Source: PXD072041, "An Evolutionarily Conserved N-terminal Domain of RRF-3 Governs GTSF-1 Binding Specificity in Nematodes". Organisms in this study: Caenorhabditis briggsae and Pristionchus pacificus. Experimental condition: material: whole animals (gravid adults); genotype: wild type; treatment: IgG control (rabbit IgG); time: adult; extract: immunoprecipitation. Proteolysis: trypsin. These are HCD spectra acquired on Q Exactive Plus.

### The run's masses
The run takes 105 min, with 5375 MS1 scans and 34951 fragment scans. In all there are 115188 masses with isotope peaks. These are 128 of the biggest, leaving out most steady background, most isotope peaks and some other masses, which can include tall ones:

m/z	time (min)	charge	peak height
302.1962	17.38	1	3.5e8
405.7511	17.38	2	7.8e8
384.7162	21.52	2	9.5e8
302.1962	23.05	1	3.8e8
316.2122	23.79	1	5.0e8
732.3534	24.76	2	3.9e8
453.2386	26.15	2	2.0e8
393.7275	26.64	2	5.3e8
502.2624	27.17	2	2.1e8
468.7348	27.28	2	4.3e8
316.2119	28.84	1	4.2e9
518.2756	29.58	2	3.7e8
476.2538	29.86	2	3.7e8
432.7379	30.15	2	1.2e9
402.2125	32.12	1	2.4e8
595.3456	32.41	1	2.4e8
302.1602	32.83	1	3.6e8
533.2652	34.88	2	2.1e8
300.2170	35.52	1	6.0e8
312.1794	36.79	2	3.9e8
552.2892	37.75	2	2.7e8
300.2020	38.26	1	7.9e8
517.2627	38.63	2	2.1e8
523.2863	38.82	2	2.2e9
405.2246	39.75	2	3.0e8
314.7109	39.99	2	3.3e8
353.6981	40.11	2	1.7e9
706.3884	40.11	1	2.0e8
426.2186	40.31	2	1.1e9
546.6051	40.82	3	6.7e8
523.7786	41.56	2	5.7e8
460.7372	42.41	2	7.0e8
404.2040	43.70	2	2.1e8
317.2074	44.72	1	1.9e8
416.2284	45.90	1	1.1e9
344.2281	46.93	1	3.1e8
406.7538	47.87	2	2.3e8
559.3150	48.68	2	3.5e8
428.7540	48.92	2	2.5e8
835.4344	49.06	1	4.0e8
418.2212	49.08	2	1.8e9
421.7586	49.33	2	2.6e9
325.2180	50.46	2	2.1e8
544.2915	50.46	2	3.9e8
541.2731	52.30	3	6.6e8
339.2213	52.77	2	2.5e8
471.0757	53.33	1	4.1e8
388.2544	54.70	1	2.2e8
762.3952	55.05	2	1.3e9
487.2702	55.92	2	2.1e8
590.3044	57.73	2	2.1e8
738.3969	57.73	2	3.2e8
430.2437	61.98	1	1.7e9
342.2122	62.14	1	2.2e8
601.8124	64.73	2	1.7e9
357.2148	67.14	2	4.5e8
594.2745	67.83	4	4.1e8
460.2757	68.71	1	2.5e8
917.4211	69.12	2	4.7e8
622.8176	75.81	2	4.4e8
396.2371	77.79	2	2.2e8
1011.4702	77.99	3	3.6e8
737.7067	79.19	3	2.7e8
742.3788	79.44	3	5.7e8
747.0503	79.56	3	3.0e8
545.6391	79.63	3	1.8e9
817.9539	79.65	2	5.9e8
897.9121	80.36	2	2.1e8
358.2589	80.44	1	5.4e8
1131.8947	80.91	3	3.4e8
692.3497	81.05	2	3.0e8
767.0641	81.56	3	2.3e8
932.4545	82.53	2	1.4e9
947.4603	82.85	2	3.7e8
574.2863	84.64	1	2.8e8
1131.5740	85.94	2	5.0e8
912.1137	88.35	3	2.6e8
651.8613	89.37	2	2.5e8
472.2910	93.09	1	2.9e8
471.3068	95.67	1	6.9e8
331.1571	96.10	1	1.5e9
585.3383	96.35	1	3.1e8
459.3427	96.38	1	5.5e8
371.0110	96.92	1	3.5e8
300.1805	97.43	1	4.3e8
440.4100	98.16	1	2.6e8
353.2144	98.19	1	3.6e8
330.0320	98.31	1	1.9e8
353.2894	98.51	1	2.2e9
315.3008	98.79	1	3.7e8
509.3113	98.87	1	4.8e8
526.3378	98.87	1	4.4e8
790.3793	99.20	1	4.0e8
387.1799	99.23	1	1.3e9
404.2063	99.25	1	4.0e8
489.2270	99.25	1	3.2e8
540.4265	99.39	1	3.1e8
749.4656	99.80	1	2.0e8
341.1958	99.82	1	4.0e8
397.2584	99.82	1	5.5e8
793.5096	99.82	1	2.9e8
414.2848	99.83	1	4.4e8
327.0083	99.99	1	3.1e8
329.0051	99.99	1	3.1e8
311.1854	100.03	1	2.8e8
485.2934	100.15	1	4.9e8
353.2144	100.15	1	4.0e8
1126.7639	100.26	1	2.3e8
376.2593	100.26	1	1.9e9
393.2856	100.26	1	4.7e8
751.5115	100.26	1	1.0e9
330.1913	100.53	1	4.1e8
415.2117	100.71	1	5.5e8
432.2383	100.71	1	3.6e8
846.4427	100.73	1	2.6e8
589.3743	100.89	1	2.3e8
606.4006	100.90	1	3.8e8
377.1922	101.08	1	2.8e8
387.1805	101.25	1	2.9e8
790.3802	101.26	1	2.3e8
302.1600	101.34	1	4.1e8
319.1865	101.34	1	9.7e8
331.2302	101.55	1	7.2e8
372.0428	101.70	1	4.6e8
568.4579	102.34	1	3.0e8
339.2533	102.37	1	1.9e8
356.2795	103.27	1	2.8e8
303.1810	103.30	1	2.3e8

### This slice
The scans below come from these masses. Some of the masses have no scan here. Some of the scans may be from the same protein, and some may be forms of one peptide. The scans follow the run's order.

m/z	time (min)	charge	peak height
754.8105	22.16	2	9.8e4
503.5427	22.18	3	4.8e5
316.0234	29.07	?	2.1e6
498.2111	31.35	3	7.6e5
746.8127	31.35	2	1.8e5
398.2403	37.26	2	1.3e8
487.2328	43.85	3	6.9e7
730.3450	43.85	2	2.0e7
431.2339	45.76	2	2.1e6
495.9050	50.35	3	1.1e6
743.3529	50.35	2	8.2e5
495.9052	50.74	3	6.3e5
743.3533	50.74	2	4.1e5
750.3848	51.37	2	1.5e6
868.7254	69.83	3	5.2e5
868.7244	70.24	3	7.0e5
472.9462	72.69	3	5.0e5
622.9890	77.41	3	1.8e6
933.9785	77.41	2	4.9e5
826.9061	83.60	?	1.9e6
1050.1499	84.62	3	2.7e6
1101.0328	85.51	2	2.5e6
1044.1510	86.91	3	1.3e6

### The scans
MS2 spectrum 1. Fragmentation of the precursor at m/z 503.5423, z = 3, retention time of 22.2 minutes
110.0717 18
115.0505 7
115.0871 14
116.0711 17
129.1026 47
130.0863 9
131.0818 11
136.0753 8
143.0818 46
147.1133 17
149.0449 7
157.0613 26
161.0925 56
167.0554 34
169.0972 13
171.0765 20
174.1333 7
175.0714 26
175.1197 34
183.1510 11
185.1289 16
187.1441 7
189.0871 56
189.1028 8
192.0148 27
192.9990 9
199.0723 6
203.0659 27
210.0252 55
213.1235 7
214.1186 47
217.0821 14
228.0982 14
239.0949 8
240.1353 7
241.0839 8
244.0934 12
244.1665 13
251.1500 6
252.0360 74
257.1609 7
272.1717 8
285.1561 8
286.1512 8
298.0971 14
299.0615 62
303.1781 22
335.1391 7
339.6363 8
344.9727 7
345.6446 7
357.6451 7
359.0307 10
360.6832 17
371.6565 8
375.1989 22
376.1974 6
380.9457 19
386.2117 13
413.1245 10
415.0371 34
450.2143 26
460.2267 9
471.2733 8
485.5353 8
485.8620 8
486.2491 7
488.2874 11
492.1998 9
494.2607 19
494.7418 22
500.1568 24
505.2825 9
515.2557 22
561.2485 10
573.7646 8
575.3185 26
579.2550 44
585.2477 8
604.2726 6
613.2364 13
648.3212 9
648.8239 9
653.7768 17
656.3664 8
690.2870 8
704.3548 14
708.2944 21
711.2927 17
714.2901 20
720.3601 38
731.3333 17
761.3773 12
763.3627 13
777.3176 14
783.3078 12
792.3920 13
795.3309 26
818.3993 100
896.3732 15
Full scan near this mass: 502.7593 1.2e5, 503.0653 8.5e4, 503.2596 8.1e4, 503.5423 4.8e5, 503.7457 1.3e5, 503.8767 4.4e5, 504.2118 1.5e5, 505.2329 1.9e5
Ranking:
1. SDC(+57.02)HLTSEEM(+15.99)QR, 0.99
Fragment matches:
- y_4, 579.2550
- y_1, 175.1197
- b_2, 203.0659
- y_3, 450.2143
- y_6, 795.3309
- a_2, 175.0714
- b_4, 500.1568
- y_2, 303.1781
- y_4-CH4SO, 515.2557
- y_5, 708.2944
- b_6, 714.2901
- immonium H, 110.0717
- y_10 2+, 653.7768
- y_11 2+, 711.2927
- y_6-CH4SO, 731.3333
- y_7, 896.3732
- y_6-H2O, 777.3176
- b_5, 613.2364
- y_3-CH4SO, 386.2117
- b_7-H2O, 783.3078
- y_4-H2O, 561.2485
- int(DC(+57.02)H), 413.1245
- a_5, 585.2477
- y_2-NH3, 286.1512
- y_5-H2O, 690.2870
- y_9 2+, 573.7646
- b_6 2+, 357.6451
- y_5-H2O 2+, 345.6446
Likely also present: STGGESIAER (2+, m/z 503.74): b_2 189.0871, y_3 375.1989, y_5 575.3185, y_6 704.3548, y_7 761.3773, y_8 818.3993

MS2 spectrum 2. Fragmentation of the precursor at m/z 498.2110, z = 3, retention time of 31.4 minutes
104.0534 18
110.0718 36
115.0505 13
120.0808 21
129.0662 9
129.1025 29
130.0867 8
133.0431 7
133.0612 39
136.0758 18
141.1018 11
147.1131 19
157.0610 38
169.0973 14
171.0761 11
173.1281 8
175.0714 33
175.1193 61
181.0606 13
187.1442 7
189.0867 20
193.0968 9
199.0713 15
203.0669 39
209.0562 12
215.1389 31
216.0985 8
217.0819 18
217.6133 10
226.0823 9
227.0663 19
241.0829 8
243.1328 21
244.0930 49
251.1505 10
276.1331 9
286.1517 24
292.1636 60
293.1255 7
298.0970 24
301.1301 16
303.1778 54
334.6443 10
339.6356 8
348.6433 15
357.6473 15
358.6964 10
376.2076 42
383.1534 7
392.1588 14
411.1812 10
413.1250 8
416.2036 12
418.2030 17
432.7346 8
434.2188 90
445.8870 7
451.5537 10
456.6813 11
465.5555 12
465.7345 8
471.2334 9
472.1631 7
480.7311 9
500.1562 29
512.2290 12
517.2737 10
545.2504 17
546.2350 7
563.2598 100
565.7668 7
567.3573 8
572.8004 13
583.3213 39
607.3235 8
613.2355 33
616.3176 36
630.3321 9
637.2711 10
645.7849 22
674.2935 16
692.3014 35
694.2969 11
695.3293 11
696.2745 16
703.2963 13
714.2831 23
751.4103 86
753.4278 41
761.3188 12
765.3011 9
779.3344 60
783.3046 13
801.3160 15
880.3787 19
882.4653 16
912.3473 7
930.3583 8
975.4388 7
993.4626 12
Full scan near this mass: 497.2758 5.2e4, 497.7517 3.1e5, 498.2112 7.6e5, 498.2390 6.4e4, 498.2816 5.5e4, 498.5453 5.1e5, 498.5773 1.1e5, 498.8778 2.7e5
Compared with scan 1, this peptide measures about 15.99 Da lighter. The peaks in common include scan 1's b_2, b_4, b_5, b_6, b_6 2+, y_1 and y_2. Moved by the same mass: that scan's y_3 to 434.2188, y_4 to 563.2598, y_5 to 692.3014, y_6 to 779.3344, y_7 to 880.3787.
Ranking:
1. SDC(+57.02)HLTSEEMQR, 0.99
Fragment matches:
- y_4, 563.2598
- y_3, 434.2188
- y_1, 175.1193
- y_6, 779.3344
- y_2, 303.1778
- b_2, 203.0669
- immonium H, 110.0718
- y_5, 692.3014
- b_5, 613.2355
- a_2, 175.0714
- int(LT), 215.1389
- b_4, 500.1562
- y_2-NH3, 286.1517
- int(C(+57.02)H), 298.0970
- b_6, 714.2831
- y_10 2+, 645.7849
- int(TS), 189.0867
- y_7, 880.3787
- immonium M, 104.0534
- int(SE), 217.0819
- y_4-H2O, 545.2504
- b_6-H2O, 696.2745
- y_5-H2O, 674.2935
- b_7, 801.3160
- b_6-H2O 2+, 348.6433
- int(SE-H2O), 199.0713
- b_6 2+, 357.6473
- b_7-H2O 2+, 392.1588
- y_11 2+, 703.2963
- b_7-H2O, 783.3046
- int(C(+57.02)HLT), 512.2290
- y_8, 993.4626
- y_6-H2O, 761.3188
- b_8-H2O 2+, 456.6813
- y_11-H2O 2+, 694.2969
- int(TS-H2O), 171.0761
- y_3 2+, 217.6133
- int(C(+57.02)HL), 411.1812
- y_10-NH3 2+, 637.2711
- int(HL), 251.1505
- b_8, 930.3583
- int(DC(+57.02)H), 413.1250
- a_4, 472.1631
- b_8-H2O, 912.3473
- y_9 2+, 565.7668
- y_4-NH3, 546.2350
- immonium C(cam), 133.0431
- int(LT-CO), 187.1442

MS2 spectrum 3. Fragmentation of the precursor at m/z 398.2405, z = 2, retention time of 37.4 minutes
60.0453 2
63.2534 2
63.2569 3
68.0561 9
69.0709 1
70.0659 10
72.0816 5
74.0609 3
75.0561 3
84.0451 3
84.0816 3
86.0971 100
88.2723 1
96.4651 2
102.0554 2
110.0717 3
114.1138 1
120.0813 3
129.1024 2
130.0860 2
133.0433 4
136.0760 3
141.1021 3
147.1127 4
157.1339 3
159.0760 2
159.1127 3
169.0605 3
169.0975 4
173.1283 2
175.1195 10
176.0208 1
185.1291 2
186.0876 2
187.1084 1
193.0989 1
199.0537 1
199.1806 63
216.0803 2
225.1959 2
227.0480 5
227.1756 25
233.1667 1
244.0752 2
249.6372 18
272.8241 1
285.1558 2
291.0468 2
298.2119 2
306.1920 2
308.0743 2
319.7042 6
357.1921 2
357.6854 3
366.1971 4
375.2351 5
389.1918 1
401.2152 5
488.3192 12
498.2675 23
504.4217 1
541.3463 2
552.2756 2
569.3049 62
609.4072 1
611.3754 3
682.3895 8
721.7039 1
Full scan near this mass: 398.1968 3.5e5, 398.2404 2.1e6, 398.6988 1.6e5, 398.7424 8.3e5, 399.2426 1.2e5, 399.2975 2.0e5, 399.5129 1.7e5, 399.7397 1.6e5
Ranking:
1. IIAPPER, 0.55
Fragment matches:
- immonium L/I, 86.0971
- a_2, 199.1806
- y_5, 569.3049
- b_2, 227.1756
- y_4, 498.2675
- y_4 2+, 249.6372
- y_1, 175.1195
- immonium P, 70.0659
- y_6, 682.3895
- y_3, 401.2152
- int(AP), 169.0975
- int(AP-CO), 141.1021
- immonium E-H2O, 84.0451
- int(IA-CO), 157.1339
- b_3, 298.2119
- int(IA), 185.1291
- y_5 2+, 285.1558
- y_5-NH3, 552.2756
- immonium E, 102.0554

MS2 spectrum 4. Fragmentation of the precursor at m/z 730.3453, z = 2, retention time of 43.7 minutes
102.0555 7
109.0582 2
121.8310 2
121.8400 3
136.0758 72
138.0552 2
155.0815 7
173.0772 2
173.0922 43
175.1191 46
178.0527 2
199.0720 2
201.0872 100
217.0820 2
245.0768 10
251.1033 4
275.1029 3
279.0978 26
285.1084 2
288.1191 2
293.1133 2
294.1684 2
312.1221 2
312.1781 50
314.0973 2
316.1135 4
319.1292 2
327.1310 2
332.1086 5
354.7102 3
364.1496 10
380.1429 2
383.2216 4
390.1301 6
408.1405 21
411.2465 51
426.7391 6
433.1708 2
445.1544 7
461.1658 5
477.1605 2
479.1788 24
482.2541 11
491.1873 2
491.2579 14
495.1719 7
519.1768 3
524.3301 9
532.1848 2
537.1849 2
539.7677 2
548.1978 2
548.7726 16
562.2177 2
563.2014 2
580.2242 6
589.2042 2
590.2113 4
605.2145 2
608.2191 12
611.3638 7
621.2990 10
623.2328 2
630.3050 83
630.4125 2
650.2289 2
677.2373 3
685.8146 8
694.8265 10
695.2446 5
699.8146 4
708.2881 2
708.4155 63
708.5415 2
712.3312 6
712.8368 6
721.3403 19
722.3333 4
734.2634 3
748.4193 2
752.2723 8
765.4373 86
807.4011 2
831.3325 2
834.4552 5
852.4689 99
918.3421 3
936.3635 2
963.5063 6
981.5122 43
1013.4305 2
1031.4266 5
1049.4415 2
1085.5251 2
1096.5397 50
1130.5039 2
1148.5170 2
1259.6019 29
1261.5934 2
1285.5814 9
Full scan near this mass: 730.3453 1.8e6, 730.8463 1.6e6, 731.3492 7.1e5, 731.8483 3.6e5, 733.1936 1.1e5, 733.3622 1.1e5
Ranking:
1. AEYDESGPSIVHR, 0.99
Fragment matches:
- b_2, 201.0872
- y_8, 852.4689
- y_7, 765.4373
- y_11 2+, 630.3050
- immonium Y, 136.0758
- y_6, 708.4155
- y_3, 411.2465
- y_2, 312.1781
- y_10, 1096.5397
- y_1, 175.1191
- y_9, 981.5122
- a_2, 173.0922
- y_11, 1259.6019
- int(YD), 279.0978
- b_4, 479.1788
- int(EYD), 408.1405
- precursor-H2O 2+, 721.3403
- y_10 2+, 548.7726
- y_9 2+, 491.2579
- b_5, 608.2191
- y_9-H2O 2+, 482.2541
- int(DE), 245.0768
- y_11-H2O 2+, 621.2990
- b_3, 364.1496
- y_12 2+, 694.8265
- b_12, 1285.5814
- y_4, 524.3301
- b_7, 752.2723
- y_12-H2O 2+, 685.8146
- int(YDES), 495.1719
- immonium E, 102.0555
- int(GP), 155.0815
- y_5, 611.3638
- y_9-H2O, 963.5063
- int(EYD-H2O), 390.1301
- y_8 2+, 426.7391
- a_5, 580.2242
- int(DES), 332.1086
- y_8-H2O, 834.4552
- b_4-H2O, 461.1658
- b_10-H2O, 1031.4266
- y_7 2+, 383.2216
- int(YD-CO), 251.1033
- b_5-H2O, 590.2113
- b_7-H2O, 734.2634
- y_6 2+, 354.7102
- b_9-H2O, 918.3421
- int(EY-H2O), 275.1029
- b_6-H2O, 677.2373
- int(ES), 217.0820
- int(EY), 293.1133
- b_9, 936.3635
- b_10, 1049.4415
- y_10-H2O 2+, 539.7677
- b_11, 1148.5170
- int(DES-H2O), 314.0973
- y_2-H2O, 294.1684
- b_11-H2O, 1130.5039
- int(ES-H2O), 199.0720
- int(EYDE), 537.1849

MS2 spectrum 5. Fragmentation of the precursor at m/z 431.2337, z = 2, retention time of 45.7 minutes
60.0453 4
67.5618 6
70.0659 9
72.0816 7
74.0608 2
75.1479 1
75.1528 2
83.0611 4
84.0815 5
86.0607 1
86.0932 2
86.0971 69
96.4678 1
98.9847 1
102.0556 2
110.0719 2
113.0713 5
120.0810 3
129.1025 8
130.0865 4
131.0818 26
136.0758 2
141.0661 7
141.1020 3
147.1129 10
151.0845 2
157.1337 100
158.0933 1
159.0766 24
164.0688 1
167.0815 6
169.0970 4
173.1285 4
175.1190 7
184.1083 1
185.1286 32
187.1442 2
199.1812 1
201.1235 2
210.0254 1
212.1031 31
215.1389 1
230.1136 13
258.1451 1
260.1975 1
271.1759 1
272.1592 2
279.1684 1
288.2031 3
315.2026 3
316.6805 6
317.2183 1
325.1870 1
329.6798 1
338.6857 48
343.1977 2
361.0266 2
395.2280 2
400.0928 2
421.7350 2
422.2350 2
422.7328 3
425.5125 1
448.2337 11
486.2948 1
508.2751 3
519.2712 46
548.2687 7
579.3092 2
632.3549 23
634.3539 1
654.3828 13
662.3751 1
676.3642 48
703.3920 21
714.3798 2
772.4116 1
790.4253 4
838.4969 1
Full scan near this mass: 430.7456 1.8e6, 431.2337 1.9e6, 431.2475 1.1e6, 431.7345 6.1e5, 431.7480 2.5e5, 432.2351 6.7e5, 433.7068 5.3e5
Ranking:
1. ASALAC(+57.02)LR, 0.99
Fragment matches:
- int(AL-CO), 157.1337
- immonium L/I, 86.0971
- y_4, 519.2712
- int(AL), 185.1286
- b_3-H2O, 212.1031
- a_2, 131.0818
- b_2, 159.0766
- y_5, 632.3549
- y_6, 703.3920
- b_3, 230.1136
- y_3, 448.2337
- y_1, 175.1190
- b_2-H2O, 141.0661
- y_5 2+, 316.6805
- y_7, 790.4253
- immonium S, 60.0453
- y_2, 288.2031
- a_4, 315.2026
- int(SAL), 272.1592
- b_4, 343.1977
- b_4-H2O, 325.1870
- y_7-H2O, 772.4116
- y_2-NH3, 271.1759
- y_1-NH3, 158.0933

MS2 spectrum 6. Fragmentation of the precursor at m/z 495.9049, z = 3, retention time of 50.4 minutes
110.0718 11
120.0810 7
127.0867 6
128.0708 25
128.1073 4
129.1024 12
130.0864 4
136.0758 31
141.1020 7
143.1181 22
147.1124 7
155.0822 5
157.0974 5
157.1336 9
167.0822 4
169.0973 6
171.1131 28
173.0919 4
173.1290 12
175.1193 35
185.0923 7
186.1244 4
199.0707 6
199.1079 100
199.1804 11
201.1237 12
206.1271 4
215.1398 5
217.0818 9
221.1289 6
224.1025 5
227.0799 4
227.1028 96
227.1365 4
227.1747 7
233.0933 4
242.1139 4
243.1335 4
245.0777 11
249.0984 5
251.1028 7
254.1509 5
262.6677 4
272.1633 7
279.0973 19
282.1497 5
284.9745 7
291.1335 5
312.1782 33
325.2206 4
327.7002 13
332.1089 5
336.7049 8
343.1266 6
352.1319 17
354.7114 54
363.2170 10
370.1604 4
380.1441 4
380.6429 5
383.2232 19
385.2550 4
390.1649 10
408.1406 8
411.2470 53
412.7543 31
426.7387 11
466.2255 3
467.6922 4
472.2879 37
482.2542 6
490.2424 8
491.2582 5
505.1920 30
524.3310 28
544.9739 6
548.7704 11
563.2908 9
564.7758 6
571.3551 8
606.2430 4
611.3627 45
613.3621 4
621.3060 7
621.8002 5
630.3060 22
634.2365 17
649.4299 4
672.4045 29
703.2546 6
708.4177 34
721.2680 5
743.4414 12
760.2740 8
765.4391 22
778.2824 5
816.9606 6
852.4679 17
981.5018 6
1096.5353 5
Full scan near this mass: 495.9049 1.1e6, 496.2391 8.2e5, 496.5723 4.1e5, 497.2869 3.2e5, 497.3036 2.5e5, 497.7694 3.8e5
Against scan 4, this peptide measures about 26.02 Da heavier. The peaks in common include that scan's y_7 2+, y_8, y_8 2+, y_9, y_9 2+, y_10, y_10 2+ and y_11 2+. Moved by the same mass: scan 4's b_2 to 227.1028, b_3 to 390.1649, b_4 to 505.1920, b_5 to 634.2365, b_7 to 778.2824.
Ranking:
1. (+26.02)-AEYDESGPSIVHR, 0.90
Fragment matches:
- a_2, 199.1079
- b_2, 227.1028
- y_6 2+, 354.7114
- y_3, 411.2470
- y_5, 611.3627
- y_1, 175.1193
- y_6, 708.4177
- y_2, 312.1782
- immonium Y, 136.0758
- b_4, 505.1920
- y_4, 524.3310
- y_11 2+, 630.3060
- y_7, 765.4391
- y_7 2+, 383.2232
- int(YD), 279.0973
- y_8, 852.4679
- b_5, 634.2365
- int(SI), 201.1237
- int(SI-CO), 173.1290
- immonium H, 110.0718
- y_8 2+, 426.7387
- y_10 2+, 548.7704
- int(DE), 245.0777
- b_3, 390.1649
- int(ES), 217.0818
- int(EYD), 408.1406
- b_7-H2O, 760.2740
- int(YD-CO), 251.1028
- y_11-H2O 2+, 621.3060
- int(PS), 185.0923
- int(GP-CO), 127.0867
- y_9-H2O 2+, 482.2542
- int(ES-H2O), 199.0707
- b_6-H2O, 703.2546
- y_9, 981.5018
- b_6, 721.2680
- int(SGP-H2O), 224.1025
- b_7, 778.2824
- int(DES), 332.1089
- y_9 2+, 491.2582
- int(GP), 155.0822
- y_10, 1096.5353
- int(PS-CO), 157.0974
- y_3 2+, 206.1271
- int(SGP), 242.1139
- int(PS-H2O), 167.0822
- y_4 2+, 262.6677
- a_5, 606.2430

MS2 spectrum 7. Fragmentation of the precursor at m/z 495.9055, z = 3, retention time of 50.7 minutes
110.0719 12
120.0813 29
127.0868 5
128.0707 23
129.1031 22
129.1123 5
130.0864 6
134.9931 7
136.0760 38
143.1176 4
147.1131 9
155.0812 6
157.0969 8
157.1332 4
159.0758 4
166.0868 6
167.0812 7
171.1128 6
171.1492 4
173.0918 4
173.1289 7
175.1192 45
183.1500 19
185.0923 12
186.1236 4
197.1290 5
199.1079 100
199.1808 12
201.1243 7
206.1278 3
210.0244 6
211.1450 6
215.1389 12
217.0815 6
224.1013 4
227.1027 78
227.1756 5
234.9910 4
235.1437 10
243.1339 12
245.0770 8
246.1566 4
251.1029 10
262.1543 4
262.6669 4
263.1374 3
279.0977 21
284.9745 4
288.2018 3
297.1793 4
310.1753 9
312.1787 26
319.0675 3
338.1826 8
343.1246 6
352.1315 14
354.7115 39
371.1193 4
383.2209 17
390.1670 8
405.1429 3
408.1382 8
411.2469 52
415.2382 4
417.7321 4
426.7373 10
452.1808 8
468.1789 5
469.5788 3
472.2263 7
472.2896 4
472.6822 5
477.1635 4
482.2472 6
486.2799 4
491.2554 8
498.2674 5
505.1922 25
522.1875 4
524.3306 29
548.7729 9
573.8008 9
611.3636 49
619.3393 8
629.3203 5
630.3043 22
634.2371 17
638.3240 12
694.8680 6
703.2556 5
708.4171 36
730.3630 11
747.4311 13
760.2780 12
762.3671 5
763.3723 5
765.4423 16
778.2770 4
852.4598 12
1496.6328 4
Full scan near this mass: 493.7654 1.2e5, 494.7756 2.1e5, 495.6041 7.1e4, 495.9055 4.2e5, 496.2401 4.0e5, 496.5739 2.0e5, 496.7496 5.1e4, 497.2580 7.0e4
The same precursor as scan 6 and at about the same time. Recurring here: scan 6's y_6 2+, y_7, y_7 2+, y_8, y_8 2+, y_9 2+, y_10 2+ and y_11 2+.
Ranking:
1. (+26.02)-AEYDESGPSIVHR, 0.90
Fragment matches:
- a_2, 199.1079
- b_2, 227.1027
- y_3, 411.2469
- y_5, 611.3636
- y_1, 175.1192
- y_6 2+, 354.7115
- immonium Y, 136.0760
- y_6, 708.4171
- y_4, 524.3306
- y_2, 312.1787
- b_4, 505.1922
- y_11 2+, 630.3043
- int(YD), 279.0977
- y_7 2+, 383.2209
- b_5, 634.2371
- y_7, 765.4423
- y_7-H2O, 747.4311
- y_8, 852.4598
- int(PS), 185.0923
- immonium H, 110.0719
- b_7-H2O, 760.2780
- int(YD-CO), 251.1029
- y_8 2+, 426.7373
- y_10 2+, 548.7729
- int(EYD), 408.1382
- int(PS-CO), 157.0969
- y_9 2+, 491.2554
- int(DE), 245.0770
- b_3, 390.1670
- int(PS-H2O), 167.0812
- int(SI-CO), 173.1289
- int(SI), 201.1243
- int(ES), 217.0815
- y_9-H2O 2+, 482.2472
- int(GP), 155.0812
- int(GP-CO), 127.0868
- immonium R, 129.1123
- b_6-H2O, 703.2556
- y_8-H2O 2+, 417.7321
- y_4 2+, 262.6669
- y_5-H2O 2+, 297.1793
- y_3 2+, 206.1278

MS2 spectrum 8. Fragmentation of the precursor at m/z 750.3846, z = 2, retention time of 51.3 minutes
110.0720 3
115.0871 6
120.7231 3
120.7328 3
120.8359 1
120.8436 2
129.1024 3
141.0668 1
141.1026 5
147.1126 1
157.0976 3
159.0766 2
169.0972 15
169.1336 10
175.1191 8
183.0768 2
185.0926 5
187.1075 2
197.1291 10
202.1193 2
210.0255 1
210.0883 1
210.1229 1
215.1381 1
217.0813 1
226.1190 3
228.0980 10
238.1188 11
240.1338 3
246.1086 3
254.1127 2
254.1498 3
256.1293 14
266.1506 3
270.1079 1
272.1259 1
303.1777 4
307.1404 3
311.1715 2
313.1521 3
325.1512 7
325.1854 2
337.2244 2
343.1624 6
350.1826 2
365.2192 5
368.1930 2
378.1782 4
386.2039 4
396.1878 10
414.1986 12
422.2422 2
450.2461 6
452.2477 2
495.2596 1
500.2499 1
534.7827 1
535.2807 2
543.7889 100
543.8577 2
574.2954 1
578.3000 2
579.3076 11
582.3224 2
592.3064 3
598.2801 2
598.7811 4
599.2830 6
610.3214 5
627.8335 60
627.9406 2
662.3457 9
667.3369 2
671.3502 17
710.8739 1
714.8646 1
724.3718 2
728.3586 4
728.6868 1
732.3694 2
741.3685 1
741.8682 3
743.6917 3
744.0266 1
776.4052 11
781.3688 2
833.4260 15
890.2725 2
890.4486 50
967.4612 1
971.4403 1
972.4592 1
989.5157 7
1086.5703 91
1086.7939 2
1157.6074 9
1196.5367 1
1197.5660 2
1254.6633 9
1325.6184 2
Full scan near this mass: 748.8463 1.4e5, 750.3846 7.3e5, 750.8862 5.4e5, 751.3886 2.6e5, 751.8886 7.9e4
Ranking:
1. ASSPAPVGGPTQFQR, 0.99
Fragment matches:
- y_10 2+, 543.7889
- y_10, 1086.5703
- y_12 2+, 627.8335
- y_8, 890.4486
- y_13 2+, 671.3502
- int(PA), 169.0972
- y_7, 833.4260
- int(SPA), 256.1293
- b_5, 414.1986
- y_6, 776.4052
- int(SPA-H2O), 238.1188
- y_11 2+, 579.3076
- b_5-H2O, 396.1878
- int(PV-CO), 169.1336
- b_3-H2O, 228.0980
- int(PV), 197.1291
- y_12, 1254.6633
- y_13-H2O 2+, 662.3457
- y_11, 1157.6074
- y_1, 175.1191
- y_9, 989.5157
- b_4-H2O, 325.1512
- y_3, 450.2461
- b_4, 343.1624
- b_7, 610.3214
- int(PA-CO), 141.1026
- int(PAPV), 365.2192
- int(SP), 185.0926
- a_5, 386.2039
- y_2, 303.1777
- int(GGPT), 313.1521
- int(PVG), 254.1498
- int(VG-CO), 129.1024
- precursor-NH3 2+, 741.8682
- b_3, 246.1086
- int(VG), 157.0976
- int(PAP), 266.1506
- b_7-H2O, 592.3064
- y_10-NH3 2+, 535.2807
- b_8, 667.3369
- y_4, 578.3000
- int(PVGG), 311.1715
- int(APVG), 325.1854
- a_7, 582.3224
- int(PAPVG), 422.2422
- b_2, 159.0766
- int(SSP-H2O), 254.1127
- y_14 2+, 714.8646
- int(SSP), 272.1259
- y_9 2+, 495.2596
- b_2-H2O, 141.0668
- y_10-H2O 2+, 534.7827

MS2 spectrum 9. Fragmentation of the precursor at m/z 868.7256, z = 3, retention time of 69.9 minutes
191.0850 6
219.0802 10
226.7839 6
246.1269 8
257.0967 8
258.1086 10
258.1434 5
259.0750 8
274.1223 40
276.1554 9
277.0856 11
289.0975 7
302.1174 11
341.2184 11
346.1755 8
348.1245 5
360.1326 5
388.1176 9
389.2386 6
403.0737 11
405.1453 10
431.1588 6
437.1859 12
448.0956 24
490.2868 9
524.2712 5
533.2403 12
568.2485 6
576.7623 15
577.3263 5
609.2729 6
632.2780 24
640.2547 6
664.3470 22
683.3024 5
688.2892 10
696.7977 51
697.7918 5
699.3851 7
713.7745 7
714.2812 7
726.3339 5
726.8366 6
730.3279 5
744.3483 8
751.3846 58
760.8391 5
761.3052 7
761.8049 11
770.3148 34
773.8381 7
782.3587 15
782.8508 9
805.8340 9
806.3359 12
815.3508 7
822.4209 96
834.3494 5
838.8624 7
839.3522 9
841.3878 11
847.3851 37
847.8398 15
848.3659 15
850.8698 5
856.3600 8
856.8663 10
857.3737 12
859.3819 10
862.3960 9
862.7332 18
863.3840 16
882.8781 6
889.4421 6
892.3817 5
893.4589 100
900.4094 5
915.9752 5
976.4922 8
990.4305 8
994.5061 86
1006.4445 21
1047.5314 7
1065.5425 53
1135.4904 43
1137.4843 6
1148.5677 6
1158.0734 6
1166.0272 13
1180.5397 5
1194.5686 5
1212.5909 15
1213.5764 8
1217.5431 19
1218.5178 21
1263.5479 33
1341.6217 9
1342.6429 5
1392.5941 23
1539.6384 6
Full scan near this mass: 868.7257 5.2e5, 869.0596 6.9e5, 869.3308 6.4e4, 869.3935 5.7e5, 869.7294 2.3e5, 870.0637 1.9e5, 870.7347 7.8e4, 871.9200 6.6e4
Ranking:
1. LC(+57.02)YVAHDFEQEM(+15.99)ATAASSSTLEK, 0.99
Fragment matches:
- y_9, 893.4589
- y_8, 822.4209
- y_10, 994.5061
- y_7, 751.3846
- y_11, 1065.5425
- b_11 2+, 696.7977
- b_9, 1135.4904
- b_2, 274.1223
- b_12 2+, 770.3148
- b_10, 1263.5479
- b_10 2+, 632.2780
- b_11, 1392.5941
- y_6, 664.3470
- b_8, 1006.4445
- b_14-NH3 2+, 847.8398
- y_21 2+, 1166.0272
- b_14 2+ 13C2, 857.3737
- b_3, 437.1859
- b_13 2+ 13C, 806.3359
- b_12-NH3 2+, 761.8049
- int(EM(+15.99)), 277.0856
- int(QEM(+15.99)), 405.1453
- b_11-NH3 2+, 688.2892
- int(EQ), 258.1086
- int(M(+15.99)A), 219.0802
- b_7, 859.3819
- b_14 2+ 13C, 856.8663
- b_13 2+, 805.8340
- y_2, 276.1554
- y_13, 1341.6217
- y_4, 490.2868
- y_10-H2O, 976.4922
- b_14 2+, 856.3600
- int(EM(+15.99)-H2O), 259.0750
- a_2, 246.1269
- y_18-H2O 2+, 990.4305
- b_6, 744.3483
- b_12-H2O 2+, 761.3052
- y_11-H2O, 1047.5314
- int(M(+15.99)A-CO), 191.0850
- b_9 2+, 568.2485
- b_15-H2O 2+, 882.8781
- y_14-NH3 2+, 726.8366
- b_12, 1539.6384
- y_3, 389.2386
- y_11-H2O 2+, 524.2712
- y_2-H2O, 258.1434
- b_6-H2O, 726.3339
- int(EM(+15.99)A), 348.1245
- y_12-H2O, 1194.5686

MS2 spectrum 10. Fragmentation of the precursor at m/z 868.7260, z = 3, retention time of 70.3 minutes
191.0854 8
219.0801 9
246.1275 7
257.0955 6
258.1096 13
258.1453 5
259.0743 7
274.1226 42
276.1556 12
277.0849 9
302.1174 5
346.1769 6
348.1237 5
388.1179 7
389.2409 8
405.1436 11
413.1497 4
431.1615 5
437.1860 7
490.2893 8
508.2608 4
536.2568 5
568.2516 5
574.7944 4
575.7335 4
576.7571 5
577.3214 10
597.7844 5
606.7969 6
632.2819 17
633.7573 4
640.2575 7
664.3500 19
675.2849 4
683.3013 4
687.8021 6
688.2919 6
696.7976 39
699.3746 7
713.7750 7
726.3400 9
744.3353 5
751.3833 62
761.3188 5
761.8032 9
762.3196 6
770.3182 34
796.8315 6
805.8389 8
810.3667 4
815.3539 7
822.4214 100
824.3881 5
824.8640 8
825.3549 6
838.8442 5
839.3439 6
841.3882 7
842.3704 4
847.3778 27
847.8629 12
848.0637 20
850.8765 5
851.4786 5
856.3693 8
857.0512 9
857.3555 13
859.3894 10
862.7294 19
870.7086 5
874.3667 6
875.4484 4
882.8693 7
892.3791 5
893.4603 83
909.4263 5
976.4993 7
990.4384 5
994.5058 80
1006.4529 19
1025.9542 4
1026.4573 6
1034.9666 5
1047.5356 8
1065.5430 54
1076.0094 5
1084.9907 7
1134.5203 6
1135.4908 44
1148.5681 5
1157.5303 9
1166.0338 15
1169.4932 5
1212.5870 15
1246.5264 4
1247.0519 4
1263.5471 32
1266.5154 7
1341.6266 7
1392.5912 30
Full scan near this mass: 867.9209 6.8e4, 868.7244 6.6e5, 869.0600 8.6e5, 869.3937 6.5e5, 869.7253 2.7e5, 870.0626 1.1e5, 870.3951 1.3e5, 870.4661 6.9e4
Same precursor as scan 9 and at about the same time. Recurring here: scan 9's y_6, y_7, y_8, y_9, y_10, y_11, y_13 and y_21 2+.
Ranking:
1. LC(+57.02)YVAHDFEQEM(+15.99)ATAASSSTLEK, 0.99
Fragment matches:
- y_8, 822.4214
- y_9, 893.4603
- y_10, 994.5058
- y_7, 751.3833
- y_11, 1065.5430
- b_9, 1135.4908
- b_2, 274.1226
- b_11 2+, 696.7976
- b_12 2+, 770.3182
- b_10, 1263.5471
- b_11, 1392.5912
- precursor-H2O 3+, 862.7294
- y_6, 664.3500
- b_8, 1006.4529
- b_10 2+, 632.2819
- y_21 2+, 1166.0338
- y_12, 1212.5870
- int(EQ), 258.1096
- y_2, 276.1556
- int(QEM(+15.99)), 405.1436
- y_5, 577.3214
- b_7, 859.3894
- y_21-NH3 2+, 1157.5303
- b_12-NH3 2+, 761.8032
- b_6-H2O, 726.3400
- int(M(+15.99)A), 219.0801
- int(EM(+15.99)), 277.0849
- y_4, 490.2893
- b_13 2+, 805.8389
- y_11-H2O, 1047.5356
- y_3, 389.2409
- b_14 2+, 856.3693
- int(M(+15.99)A-CO), 191.0854
- a_2, 246.1275
- y_13, 1341.6266
- b_3, 437.1860
- b_15-H2O 2+, 882.8693
- int(EM(+15.99)-H2O), 259.0743
- y_10-H2O, 976.4993
- y_19-NH3 2+, 1026.4573
- b_13-H2O 2+, 796.8315
- b_11-NH3 2+, 688.2919
- b_11-H2O 2+, 687.8021
- y_12 2+, 606.7969
- y_12-H2O 2+, 597.7844
- y_18-H2O 2+, 990.4384
- y_2-H2O, 258.1453
- int(EM(+15.99)A), 348.1237
- b_12-H2O 2+, 761.3188
- b_9 2+, 568.2516
- b_4, 536.2568
- y_19 2+, 1034.9666
- y_12-CH4SO 2+, 574.7944
- b_10-NH3, 1246.5264
- y_19-H2O 2+, 1025.9542
- y_9-H2O, 875.4484
- a_4, 508.2608

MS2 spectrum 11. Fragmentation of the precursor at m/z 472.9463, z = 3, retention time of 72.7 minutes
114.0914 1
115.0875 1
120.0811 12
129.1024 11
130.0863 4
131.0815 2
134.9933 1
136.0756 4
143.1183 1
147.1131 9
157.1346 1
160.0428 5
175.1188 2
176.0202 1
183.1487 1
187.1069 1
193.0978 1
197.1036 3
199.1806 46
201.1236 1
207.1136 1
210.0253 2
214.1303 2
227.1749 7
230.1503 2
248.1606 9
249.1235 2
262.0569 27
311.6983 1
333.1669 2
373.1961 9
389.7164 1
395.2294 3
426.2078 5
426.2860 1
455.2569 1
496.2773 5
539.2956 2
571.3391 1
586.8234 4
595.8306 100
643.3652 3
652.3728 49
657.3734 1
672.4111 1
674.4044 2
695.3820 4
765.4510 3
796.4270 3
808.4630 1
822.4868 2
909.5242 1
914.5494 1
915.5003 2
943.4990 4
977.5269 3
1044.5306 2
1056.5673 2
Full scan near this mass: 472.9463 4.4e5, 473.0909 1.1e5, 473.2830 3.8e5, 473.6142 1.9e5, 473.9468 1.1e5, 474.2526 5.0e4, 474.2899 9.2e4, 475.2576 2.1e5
Ranking:
1. LIGRPDLGVTFTK, 0.99
Fragment matches:
- y_11 2+, 595.8306
- b_6, 652.3728
- a_2, 199.1806
- immonium F, 120.0811
- y_1-H2O, 129.1024
- y_1, 147.1131
- y_2, 248.1606
- b_2, 227.1749
- y_4, 496.2773
- int(GRPD), 426.2078
- y_11-H2O 2+, 586.8234
- y_1-NH3, 130.0863
- y_9, 977.5269
- y_3, 395.2294
- y_12-H2O 2+, 643.3652
- b_8, 822.4868
- int(TF), 249.1235
- int(GR), 214.1303
- y_2-H2O, 230.1503
- int(VT), 201.1236

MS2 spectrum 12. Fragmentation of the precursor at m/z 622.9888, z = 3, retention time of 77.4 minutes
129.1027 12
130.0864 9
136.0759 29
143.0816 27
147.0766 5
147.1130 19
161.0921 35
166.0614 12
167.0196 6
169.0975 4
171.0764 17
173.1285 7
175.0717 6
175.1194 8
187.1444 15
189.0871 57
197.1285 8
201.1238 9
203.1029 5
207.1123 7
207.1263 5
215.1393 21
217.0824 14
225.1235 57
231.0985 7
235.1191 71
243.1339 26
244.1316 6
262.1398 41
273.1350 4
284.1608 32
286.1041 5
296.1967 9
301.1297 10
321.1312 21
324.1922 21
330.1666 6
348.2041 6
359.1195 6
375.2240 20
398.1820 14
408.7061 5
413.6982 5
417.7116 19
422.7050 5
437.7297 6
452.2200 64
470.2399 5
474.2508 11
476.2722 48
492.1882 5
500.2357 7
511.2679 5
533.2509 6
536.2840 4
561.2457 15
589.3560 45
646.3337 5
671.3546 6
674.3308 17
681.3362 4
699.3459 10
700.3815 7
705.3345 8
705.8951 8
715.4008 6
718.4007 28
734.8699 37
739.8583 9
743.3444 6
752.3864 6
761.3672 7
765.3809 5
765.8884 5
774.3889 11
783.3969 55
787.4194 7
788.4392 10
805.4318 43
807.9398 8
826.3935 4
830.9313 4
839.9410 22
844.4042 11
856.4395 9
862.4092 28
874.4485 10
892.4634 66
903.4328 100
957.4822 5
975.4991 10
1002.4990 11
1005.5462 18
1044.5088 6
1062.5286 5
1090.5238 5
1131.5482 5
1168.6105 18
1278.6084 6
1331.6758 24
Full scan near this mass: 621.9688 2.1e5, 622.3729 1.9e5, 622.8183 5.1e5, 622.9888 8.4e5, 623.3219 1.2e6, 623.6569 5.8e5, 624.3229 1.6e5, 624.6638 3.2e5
Ranking:
1. STIPHYYLSSEITIDK, 0.99
Fragment matches:
- int(PH), 235.1191
- y_8, 892.4634
- int(EI-H2O), 225.1235
- b_2, 189.0871
- y_13 2+, 783.3969
- y_4, 476.2722
- y_5, 589.3560
- y_7, 805.4318
- y_2, 262.1398
- y_12 2+, 734.8699
- a_2, 161.0921
- b_3-H2O, 284.1608
- immonium Y, 136.0759
- y_6, 718.4007
- b_7, 862.4092
- int(EI), 243.1339
- y_11, 1331.6758
- y_14 2+, 839.9410
- int(TI), 215.1393
- y_3, 375.2240
- y_1, 147.1130
- y_9, 1005.5462
- y_10, 1168.6105
- int(PHYYL), 674.3308
- b_2-H2O, 171.0764
- int(TI-CO), 187.1444
- int(PHYY), 561.2457
- int(PHY), 398.1820
- int(SE), 217.0824
- y_1-H2O, 129.1027
- y_13-H2O 2+, 774.3889
- b_7-H2O, 844.4042
- int(HY), 301.1297
- b_8, 975.4991
- y_8-H2O, 874.4485
- b_6, 699.3459
- y_1-NH3, 130.0864
- int(LS), 201.1238
- int(TI-H2O), 197.1285
- int(LS-CO), 173.1285
- int(PHYYLS), 761.3672
- y_7-H2O, 787.4194
- y_6-H2O, 700.3815
- y_8-H2O 2+, 437.7297
- b_9-H2O, 1044.5088
- int(SS), 175.0717
- int(IPH), 348.2041
- y_2-H2O, 244.1316
- a_6, 671.3546
- b_11, 1278.6084
- int(SEI), 330.1666
- int(SS-CO), 147.0766
- b_8-H2O, 957.4822
- b_10-H2O, 1131.5482
- int(PH-CO), 207.1263
- b_7-H2O 2+, 422.7050
- b_9, 1062.5286
- int(IPHY), 511.2679
- b_6-H2O, 681.3362
- y_14-H2O 2+, 830.9313
- int(HY-CO), 273.1350
- b_5, 536.2840

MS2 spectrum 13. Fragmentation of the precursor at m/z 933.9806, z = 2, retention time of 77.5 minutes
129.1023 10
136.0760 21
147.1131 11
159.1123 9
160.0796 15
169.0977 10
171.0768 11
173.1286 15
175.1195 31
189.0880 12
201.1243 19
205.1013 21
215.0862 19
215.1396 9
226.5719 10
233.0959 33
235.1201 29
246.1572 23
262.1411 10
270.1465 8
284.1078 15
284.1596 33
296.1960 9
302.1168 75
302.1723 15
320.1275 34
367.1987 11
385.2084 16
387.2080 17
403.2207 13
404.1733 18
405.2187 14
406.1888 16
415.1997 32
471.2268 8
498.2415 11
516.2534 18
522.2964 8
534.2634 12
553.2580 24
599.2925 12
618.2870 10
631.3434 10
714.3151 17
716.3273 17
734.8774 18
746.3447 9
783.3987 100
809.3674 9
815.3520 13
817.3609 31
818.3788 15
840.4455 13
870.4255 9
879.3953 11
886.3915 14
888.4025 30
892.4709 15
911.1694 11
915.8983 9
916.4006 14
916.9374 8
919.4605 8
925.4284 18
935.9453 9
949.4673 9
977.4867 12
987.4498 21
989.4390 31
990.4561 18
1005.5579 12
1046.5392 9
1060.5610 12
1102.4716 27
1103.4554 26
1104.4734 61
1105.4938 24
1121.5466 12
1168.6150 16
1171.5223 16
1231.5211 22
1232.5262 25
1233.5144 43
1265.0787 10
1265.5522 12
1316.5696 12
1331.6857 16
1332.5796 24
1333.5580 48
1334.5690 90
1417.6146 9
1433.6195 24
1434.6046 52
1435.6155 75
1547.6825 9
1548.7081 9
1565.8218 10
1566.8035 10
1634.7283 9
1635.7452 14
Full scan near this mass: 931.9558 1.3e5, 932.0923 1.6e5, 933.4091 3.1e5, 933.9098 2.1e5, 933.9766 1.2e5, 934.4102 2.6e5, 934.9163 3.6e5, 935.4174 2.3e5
The same neutral mass as scan 12, in a different charge state and at about the same time. Recurring here: that scan's y_1, y_2, y_8, y_9, y_10, y_11, y_12 2+ and y_13 2+.
Ranking:
1. STIPHYYLSSEITIDK, 0.90
Fragment matches:
- y_13 2+, 783.3987
- b_3-H2O, 284.1596
- immonium Y, 136.0760
- y_12 2+, 734.8774
- y_11, 1331.6857
- y_10, 1168.6150
- b_3, 302.1723
- y_8, 892.4709
- b_2, 189.0880
- y_9, 1005.5579
- y_1, 147.1131
- b_2-H2O, 171.0768
- y_2, 262.1411
- y_1-H2O, 129.1023

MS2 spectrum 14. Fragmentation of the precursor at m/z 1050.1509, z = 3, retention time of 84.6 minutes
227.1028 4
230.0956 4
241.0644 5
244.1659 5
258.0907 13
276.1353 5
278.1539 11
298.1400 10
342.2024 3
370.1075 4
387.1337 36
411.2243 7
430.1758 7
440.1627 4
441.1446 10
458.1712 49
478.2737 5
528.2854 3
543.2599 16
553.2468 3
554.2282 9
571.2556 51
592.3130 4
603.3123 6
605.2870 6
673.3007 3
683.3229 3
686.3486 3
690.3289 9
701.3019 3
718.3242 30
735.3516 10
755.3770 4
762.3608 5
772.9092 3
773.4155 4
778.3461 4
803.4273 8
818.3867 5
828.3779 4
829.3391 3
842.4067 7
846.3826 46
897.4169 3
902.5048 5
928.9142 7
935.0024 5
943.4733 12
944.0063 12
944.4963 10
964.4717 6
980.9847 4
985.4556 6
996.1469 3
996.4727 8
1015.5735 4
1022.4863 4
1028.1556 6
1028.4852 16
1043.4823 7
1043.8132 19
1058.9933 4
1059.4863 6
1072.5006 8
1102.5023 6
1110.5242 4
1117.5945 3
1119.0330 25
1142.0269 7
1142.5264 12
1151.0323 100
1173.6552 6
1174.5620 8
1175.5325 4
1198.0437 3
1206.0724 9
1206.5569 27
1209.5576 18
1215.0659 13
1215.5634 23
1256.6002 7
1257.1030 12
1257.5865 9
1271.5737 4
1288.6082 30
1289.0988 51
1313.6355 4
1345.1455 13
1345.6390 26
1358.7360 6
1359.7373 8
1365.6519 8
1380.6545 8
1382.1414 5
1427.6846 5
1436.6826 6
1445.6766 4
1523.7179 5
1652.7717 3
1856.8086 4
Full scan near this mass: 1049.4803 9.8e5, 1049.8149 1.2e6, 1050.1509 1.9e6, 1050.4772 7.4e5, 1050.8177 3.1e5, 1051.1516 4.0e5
Ranking:
1. C(+57.02)PEALFQPSFLGM(+15.99)ESAGVHETSYNSIMK selected as M+2, 0.99
Fragment matches:
- y_21 2+, 1151.0323
- y_23 2+ 13C, 1289.0988
- b_5, 571.2556
- b_4, 458.1712
- b_7, 846.3826
- b_3, 387.1337
- b_6, 718.3242
- y_23 2+, 1288.6082
- y_22-NH3 2+, 1206.5569
- y_24 2+ 13C, 1345.6390
- y_21-CH4SO 2+, 1119.0330
- y_22 2+ 13C, 1215.5634
- precursor-NH3 3+, 1043.8132
- y_10, 1209.5576
- a_5, 543.2599
- precursor-CH4SO 3+ 13C, 1028.4852
- b_2, 258.0907
- y_22 2+, 1215.0659
- y_24 2+, 1345.1455
- y_23-CH4SO 2+ 13C, 1257.1030
- y_21-NH3 2+, 1142.5264
- y_2, 278.1539
- int(PEA), 298.1400
- a_6, 690.3289
- y_25 2+, 1380.6545
- y_12, 1365.6519
- y_9, 1072.5006
- precursor-H2O 3+, 1043.4823
- y_21-H2O 2+, 1142.0269
- y_23-CH4SO 2+, 1256.6002
- y_17 2+, 928.9142
- y_7, 842.4067
- int(PEAL), 411.2243
- a_4, 430.1758
- y_19 2+ 13C, 1059.4863
- y_18 2+, 985.4556
- y_13, 1436.6826
- precursor-CH4SO 3+, 1028.1556
- y_10 2+, 605.2870
- b_20 2+, 1102.5023
- y_14, 1523.7179
- a_7, 818.3867
- y_4, 478.2737
- int(FQ), 276.1353
- y_14 2+, 762.3608
- int(PE), 227.1028
- y_19 2+, 1058.9933
- a_2, 230.0956
- y_5, 592.3130
- y_17, 1856.8086
- b_4-H2O, 440.1627
- y_6, 755.3770
- b_7-H2O, 828.3779
- int(PEALFQ), 686.3486
- y_12 2+, 683.3229
- y_15, 1652.7717
- b_5-H2O, 553.2468

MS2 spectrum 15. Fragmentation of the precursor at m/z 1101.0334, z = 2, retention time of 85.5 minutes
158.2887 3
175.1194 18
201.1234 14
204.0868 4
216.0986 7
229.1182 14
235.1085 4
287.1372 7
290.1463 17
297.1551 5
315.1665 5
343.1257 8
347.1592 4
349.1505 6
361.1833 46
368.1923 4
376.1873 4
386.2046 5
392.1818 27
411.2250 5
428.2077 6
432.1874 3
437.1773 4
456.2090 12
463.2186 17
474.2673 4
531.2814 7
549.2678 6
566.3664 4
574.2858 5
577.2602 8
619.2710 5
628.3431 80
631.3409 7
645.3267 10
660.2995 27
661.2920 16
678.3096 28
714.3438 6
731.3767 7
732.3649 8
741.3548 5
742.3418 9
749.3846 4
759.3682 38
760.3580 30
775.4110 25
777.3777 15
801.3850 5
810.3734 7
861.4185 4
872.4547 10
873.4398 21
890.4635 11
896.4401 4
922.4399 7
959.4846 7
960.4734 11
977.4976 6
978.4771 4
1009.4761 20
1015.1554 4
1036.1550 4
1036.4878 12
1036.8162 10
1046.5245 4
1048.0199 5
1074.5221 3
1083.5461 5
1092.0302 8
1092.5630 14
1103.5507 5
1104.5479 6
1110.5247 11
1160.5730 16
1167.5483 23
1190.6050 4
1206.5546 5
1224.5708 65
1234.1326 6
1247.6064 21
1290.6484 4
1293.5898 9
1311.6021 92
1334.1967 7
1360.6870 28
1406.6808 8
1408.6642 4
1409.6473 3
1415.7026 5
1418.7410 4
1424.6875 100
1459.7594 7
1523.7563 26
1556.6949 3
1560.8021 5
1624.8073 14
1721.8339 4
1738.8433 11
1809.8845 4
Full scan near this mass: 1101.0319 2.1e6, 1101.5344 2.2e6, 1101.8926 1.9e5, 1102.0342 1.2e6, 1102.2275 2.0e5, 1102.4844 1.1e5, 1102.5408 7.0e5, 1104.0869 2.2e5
Ranking:
1. DLYANTVLSGGTSM(+15.99)FPGIADR, 0.80
2. DLYANTVLSGGTSM(+15.99)FPGLADR, 0.20
These differ only by I and L, which have the same mass.
Fragment matches for the leading candidate:
- y_14, 1424.6875
- y_13, 1311.6021
- y_6, 628.3431
- y_12, 1224.5708
- y_3, 361.1833
- b_7-H2O, 759.3682
- b_7-NH3, 760.3580
- b_6, 678.3096
- y_14-CH4SO, 1360.6870
- b_3, 392.1818
- b_6-H2O, 660.2995
- y_15, 1523.7563
- y_7, 775.4110
- y_11, 1167.5483
- b_8-NH3, 873.4398
- y_13-CH4SO, 1247.6064
- y_9, 1009.4761
- y_1, 175.1194
- b_4, 463.2186
- y_2, 290.1463
- y_12-CH4SO, 1160.5730
- b_7, 777.3777
- y_16, 1624.8073
- a_2, 201.1234
- b_2, 229.1182
- b_9-NH3, 960.4734
- y_10, 1110.5247
- y_17, 1738.8433
- b_8, 890.4635
- b_8-H2O, 872.4547
- y_13-H2O, 1293.5898
- precursor-H2O 2+, 1092.0302
- y_14-H2O, 1406.6808
- b_5, 577.2602
- y_8, 922.4399
- y_15-CH4SO, 1459.7594
- int(NT), 216.0986
- int(ANT), 287.1372
- b_9-H2O, 959.4846
- y_11-CH4SO 13C, 1104.5479
- b_9, 977.4976
- int(YAN), 349.1505
- a_5, 549.2678
- int(NTV), 315.1665
- int(NTV-H2O), 297.1551
- y_11-CH4SO, 1103.5507
- y_12-H2O, 1206.5546
- int(ANTV), 386.2046
- y_16-CH4SO, 1560.8021
- y_18-H2O 2+, 896.4401
- y_10-CH4SO, 1046.5245
- y_17-NH3 2+, 861.4185
- a_7, 749.3846
- y_4, 474.2673
- y_18, 1809.8845
- int(YA), 235.1085
- b_15-NH3, 1556.6949

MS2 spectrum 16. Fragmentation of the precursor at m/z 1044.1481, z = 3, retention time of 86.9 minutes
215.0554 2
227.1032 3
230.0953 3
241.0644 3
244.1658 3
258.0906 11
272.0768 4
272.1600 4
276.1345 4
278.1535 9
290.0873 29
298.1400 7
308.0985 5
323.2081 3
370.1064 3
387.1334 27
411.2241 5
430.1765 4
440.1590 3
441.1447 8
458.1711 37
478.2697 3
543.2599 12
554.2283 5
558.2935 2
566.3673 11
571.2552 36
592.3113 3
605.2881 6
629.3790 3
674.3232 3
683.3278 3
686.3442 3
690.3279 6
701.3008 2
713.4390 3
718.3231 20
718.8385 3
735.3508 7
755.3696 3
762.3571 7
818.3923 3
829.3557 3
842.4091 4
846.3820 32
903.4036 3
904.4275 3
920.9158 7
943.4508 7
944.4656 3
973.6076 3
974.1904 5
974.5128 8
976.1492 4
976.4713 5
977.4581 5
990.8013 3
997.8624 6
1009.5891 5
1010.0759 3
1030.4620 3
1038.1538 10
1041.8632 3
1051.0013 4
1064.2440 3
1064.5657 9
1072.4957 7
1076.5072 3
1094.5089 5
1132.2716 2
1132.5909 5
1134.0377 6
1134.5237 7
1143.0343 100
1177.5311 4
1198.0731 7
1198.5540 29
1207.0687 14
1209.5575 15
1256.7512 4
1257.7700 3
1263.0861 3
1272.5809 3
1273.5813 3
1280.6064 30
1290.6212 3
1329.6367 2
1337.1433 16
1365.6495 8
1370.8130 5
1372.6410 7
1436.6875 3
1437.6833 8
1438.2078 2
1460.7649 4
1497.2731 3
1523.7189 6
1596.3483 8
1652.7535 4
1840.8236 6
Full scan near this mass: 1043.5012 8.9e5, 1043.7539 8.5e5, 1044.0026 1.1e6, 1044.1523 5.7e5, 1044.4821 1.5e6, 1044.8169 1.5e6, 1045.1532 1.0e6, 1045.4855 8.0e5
Ranking:
1. C(+57.02)PEALFQPSFLGMESAGVHETSYNSIMK, 0.99
Fragment matches:
- y_21 2+, 1143.0343
- b_4, 458.1711
- b_5, 571.2552
- b_7, 846.3820
- y_23 2+, 1280.6064
- y_22-NH3 2+, 1198.5540
- b_3, 387.1334
- b_6, 718.3231
- y_24 2+, 1337.1433
- y_10, 1209.5575
- y_22 2+, 1207.0687
- a_5, 543.2599
- b_2, 258.0906
- precursor-H2O 3+, 1038.1538
- y_2, 278.1535
- y_12, 1365.6495
- y_14 2+, 762.3571
- y_9, 1072.4957
- y_21-NH3 2+, 1134.5237
- y_17 2+, 920.9158
- int(PEA), 298.1400
- y_17, 1840.8236
- a_6, 690.3279
- y_10 2+, 605.2881
- y_14, 1523.7189
- y_21-H2O 2+, 1134.0377
- y_18 2+, 977.4581
- int(PEAL), 411.2241
- a_4, 430.1765
- int(FQ), 276.1345
- y_15, 1652.7535
- y_7, 842.4091
- y_19 2+, 1051.0013
- b_10, 1177.5311
- y_27 3+, 990.8013
- y_5, 592.3113
- y_4, 478.2697
- int(PE), 227.1032
- y_13, 1436.6875
- y_12-H2O 2+, 674.3232
- b_7-NH3, 829.3557
- b_4-H2O, 440.1590
- a_7, 818.3923
- y_6, 755.3696
- b_9, 1030.4620
- b_11, 1290.6212
- y_12 2+, 683.3278
- a_2, 230.0953
- int(PEALF), 558.2935
- b_12-H2O, 1329.6367

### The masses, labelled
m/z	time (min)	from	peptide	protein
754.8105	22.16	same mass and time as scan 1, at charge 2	SDC(+57.02)HLTSEEM(+15.99)QR	Cept-1 (A0A2A6CV06)
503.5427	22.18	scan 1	SDC(+57.02)HLTSEEM(+15.99)QR	Cept-1 (A0A2A6CV06)
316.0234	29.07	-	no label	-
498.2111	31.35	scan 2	SDC(+57.02)HLTSEEMQR	Cept-1 (A0A2A6CV06)
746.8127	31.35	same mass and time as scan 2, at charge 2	SDC(+57.02)HLTSEEMQR	Cept-1 (A0A2A6CV06)
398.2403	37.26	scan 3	IIAPPER (uncertain)	Act-4 (H3EHA4), if the peptide is right
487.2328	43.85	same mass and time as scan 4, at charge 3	AEYDESGPSIVHR	Act-4 (H3EHA4)
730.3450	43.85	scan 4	AEYDESGPSIVHR	Act-4 (H3EHA4)
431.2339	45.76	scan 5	ASALAC(+57.02)LR	Dlat-1 (A0A2A6C5V5)
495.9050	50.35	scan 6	(+26.02)-AEYDESGPSIVHR	Act-4 (H3EHA4)
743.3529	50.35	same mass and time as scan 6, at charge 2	(+26.02)-AEYDESGPSIVHR	Act-4 (H3EHA4)
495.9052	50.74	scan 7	(+26.02)-AEYDESGPSIVHR	Act-4 (H3EHA4)
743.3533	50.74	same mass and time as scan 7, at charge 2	(+26.02)-AEYDESGPSIVHR	Act-4 (H3EHA4)
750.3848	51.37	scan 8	ASSPAPVGGPTQFQR	Cept-1 (A0A2A6CV06)
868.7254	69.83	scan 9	LC(+57.02)YVAHDFEQEM(+15.99)ATAASSSTLEK	a variant or close relative of Act-4 (H3EHA4)
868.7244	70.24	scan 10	LC(+57.02)YVAHDFEQEM(+15.99)ATAASSSTLEK	a variant or close relative of Act-4 (H3EHA4)
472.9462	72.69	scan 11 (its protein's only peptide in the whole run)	LIGRPDLGVTFTK	glycogenin glucosyltransferase (A0A454Y650) (rests on one peptide)
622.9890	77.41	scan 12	STIPHYYLSSEITIDK	Dlat-1 (A0A2A6C5V5)
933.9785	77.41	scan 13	STIPHYYLSSEITIDK	Dlat-1 (A0A2A6C5V5)
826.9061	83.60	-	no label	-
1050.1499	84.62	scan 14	C(+57.02)PEALFQPSFLGM(+15.99)ESAGVHETSYNSIMK selected as M+2	Act-4 (H3EHA4)
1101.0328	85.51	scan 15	DLYANTVLSGGTSM(+15.99)FPGIADR (I or L uncertain)	a variant or close relative of Act-4 (H3EHA4)
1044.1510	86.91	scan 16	C(+57.02)PEALFQPSFLGMESAGVHETSYNSIMK	Act-4 (H3EHA4)

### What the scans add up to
- Scans 1, 2 and 8: 2 peptides of Cept-1 (WBGene00109894, A0A2A6CV06, Pristionchus pacificus). These scans cover residues 478-492 and 500-511 of its 869 residues.
- Scans 4, 6, 7, 9, 10, 14, 15 and 16: 4 peptides of Act-4 (WBGene00098673, H3EHA4, Pristionchus pacificus) or of its close relatives. Scan 3 may belong here too.
- Scans 5, 12 and 13: 2 peptides of Dlat-1 (WBGene00273094, A0A2A6C5V5, Pristionchus pacificus). These scans cover residues 315-330 and 364-371 of its 395 residues.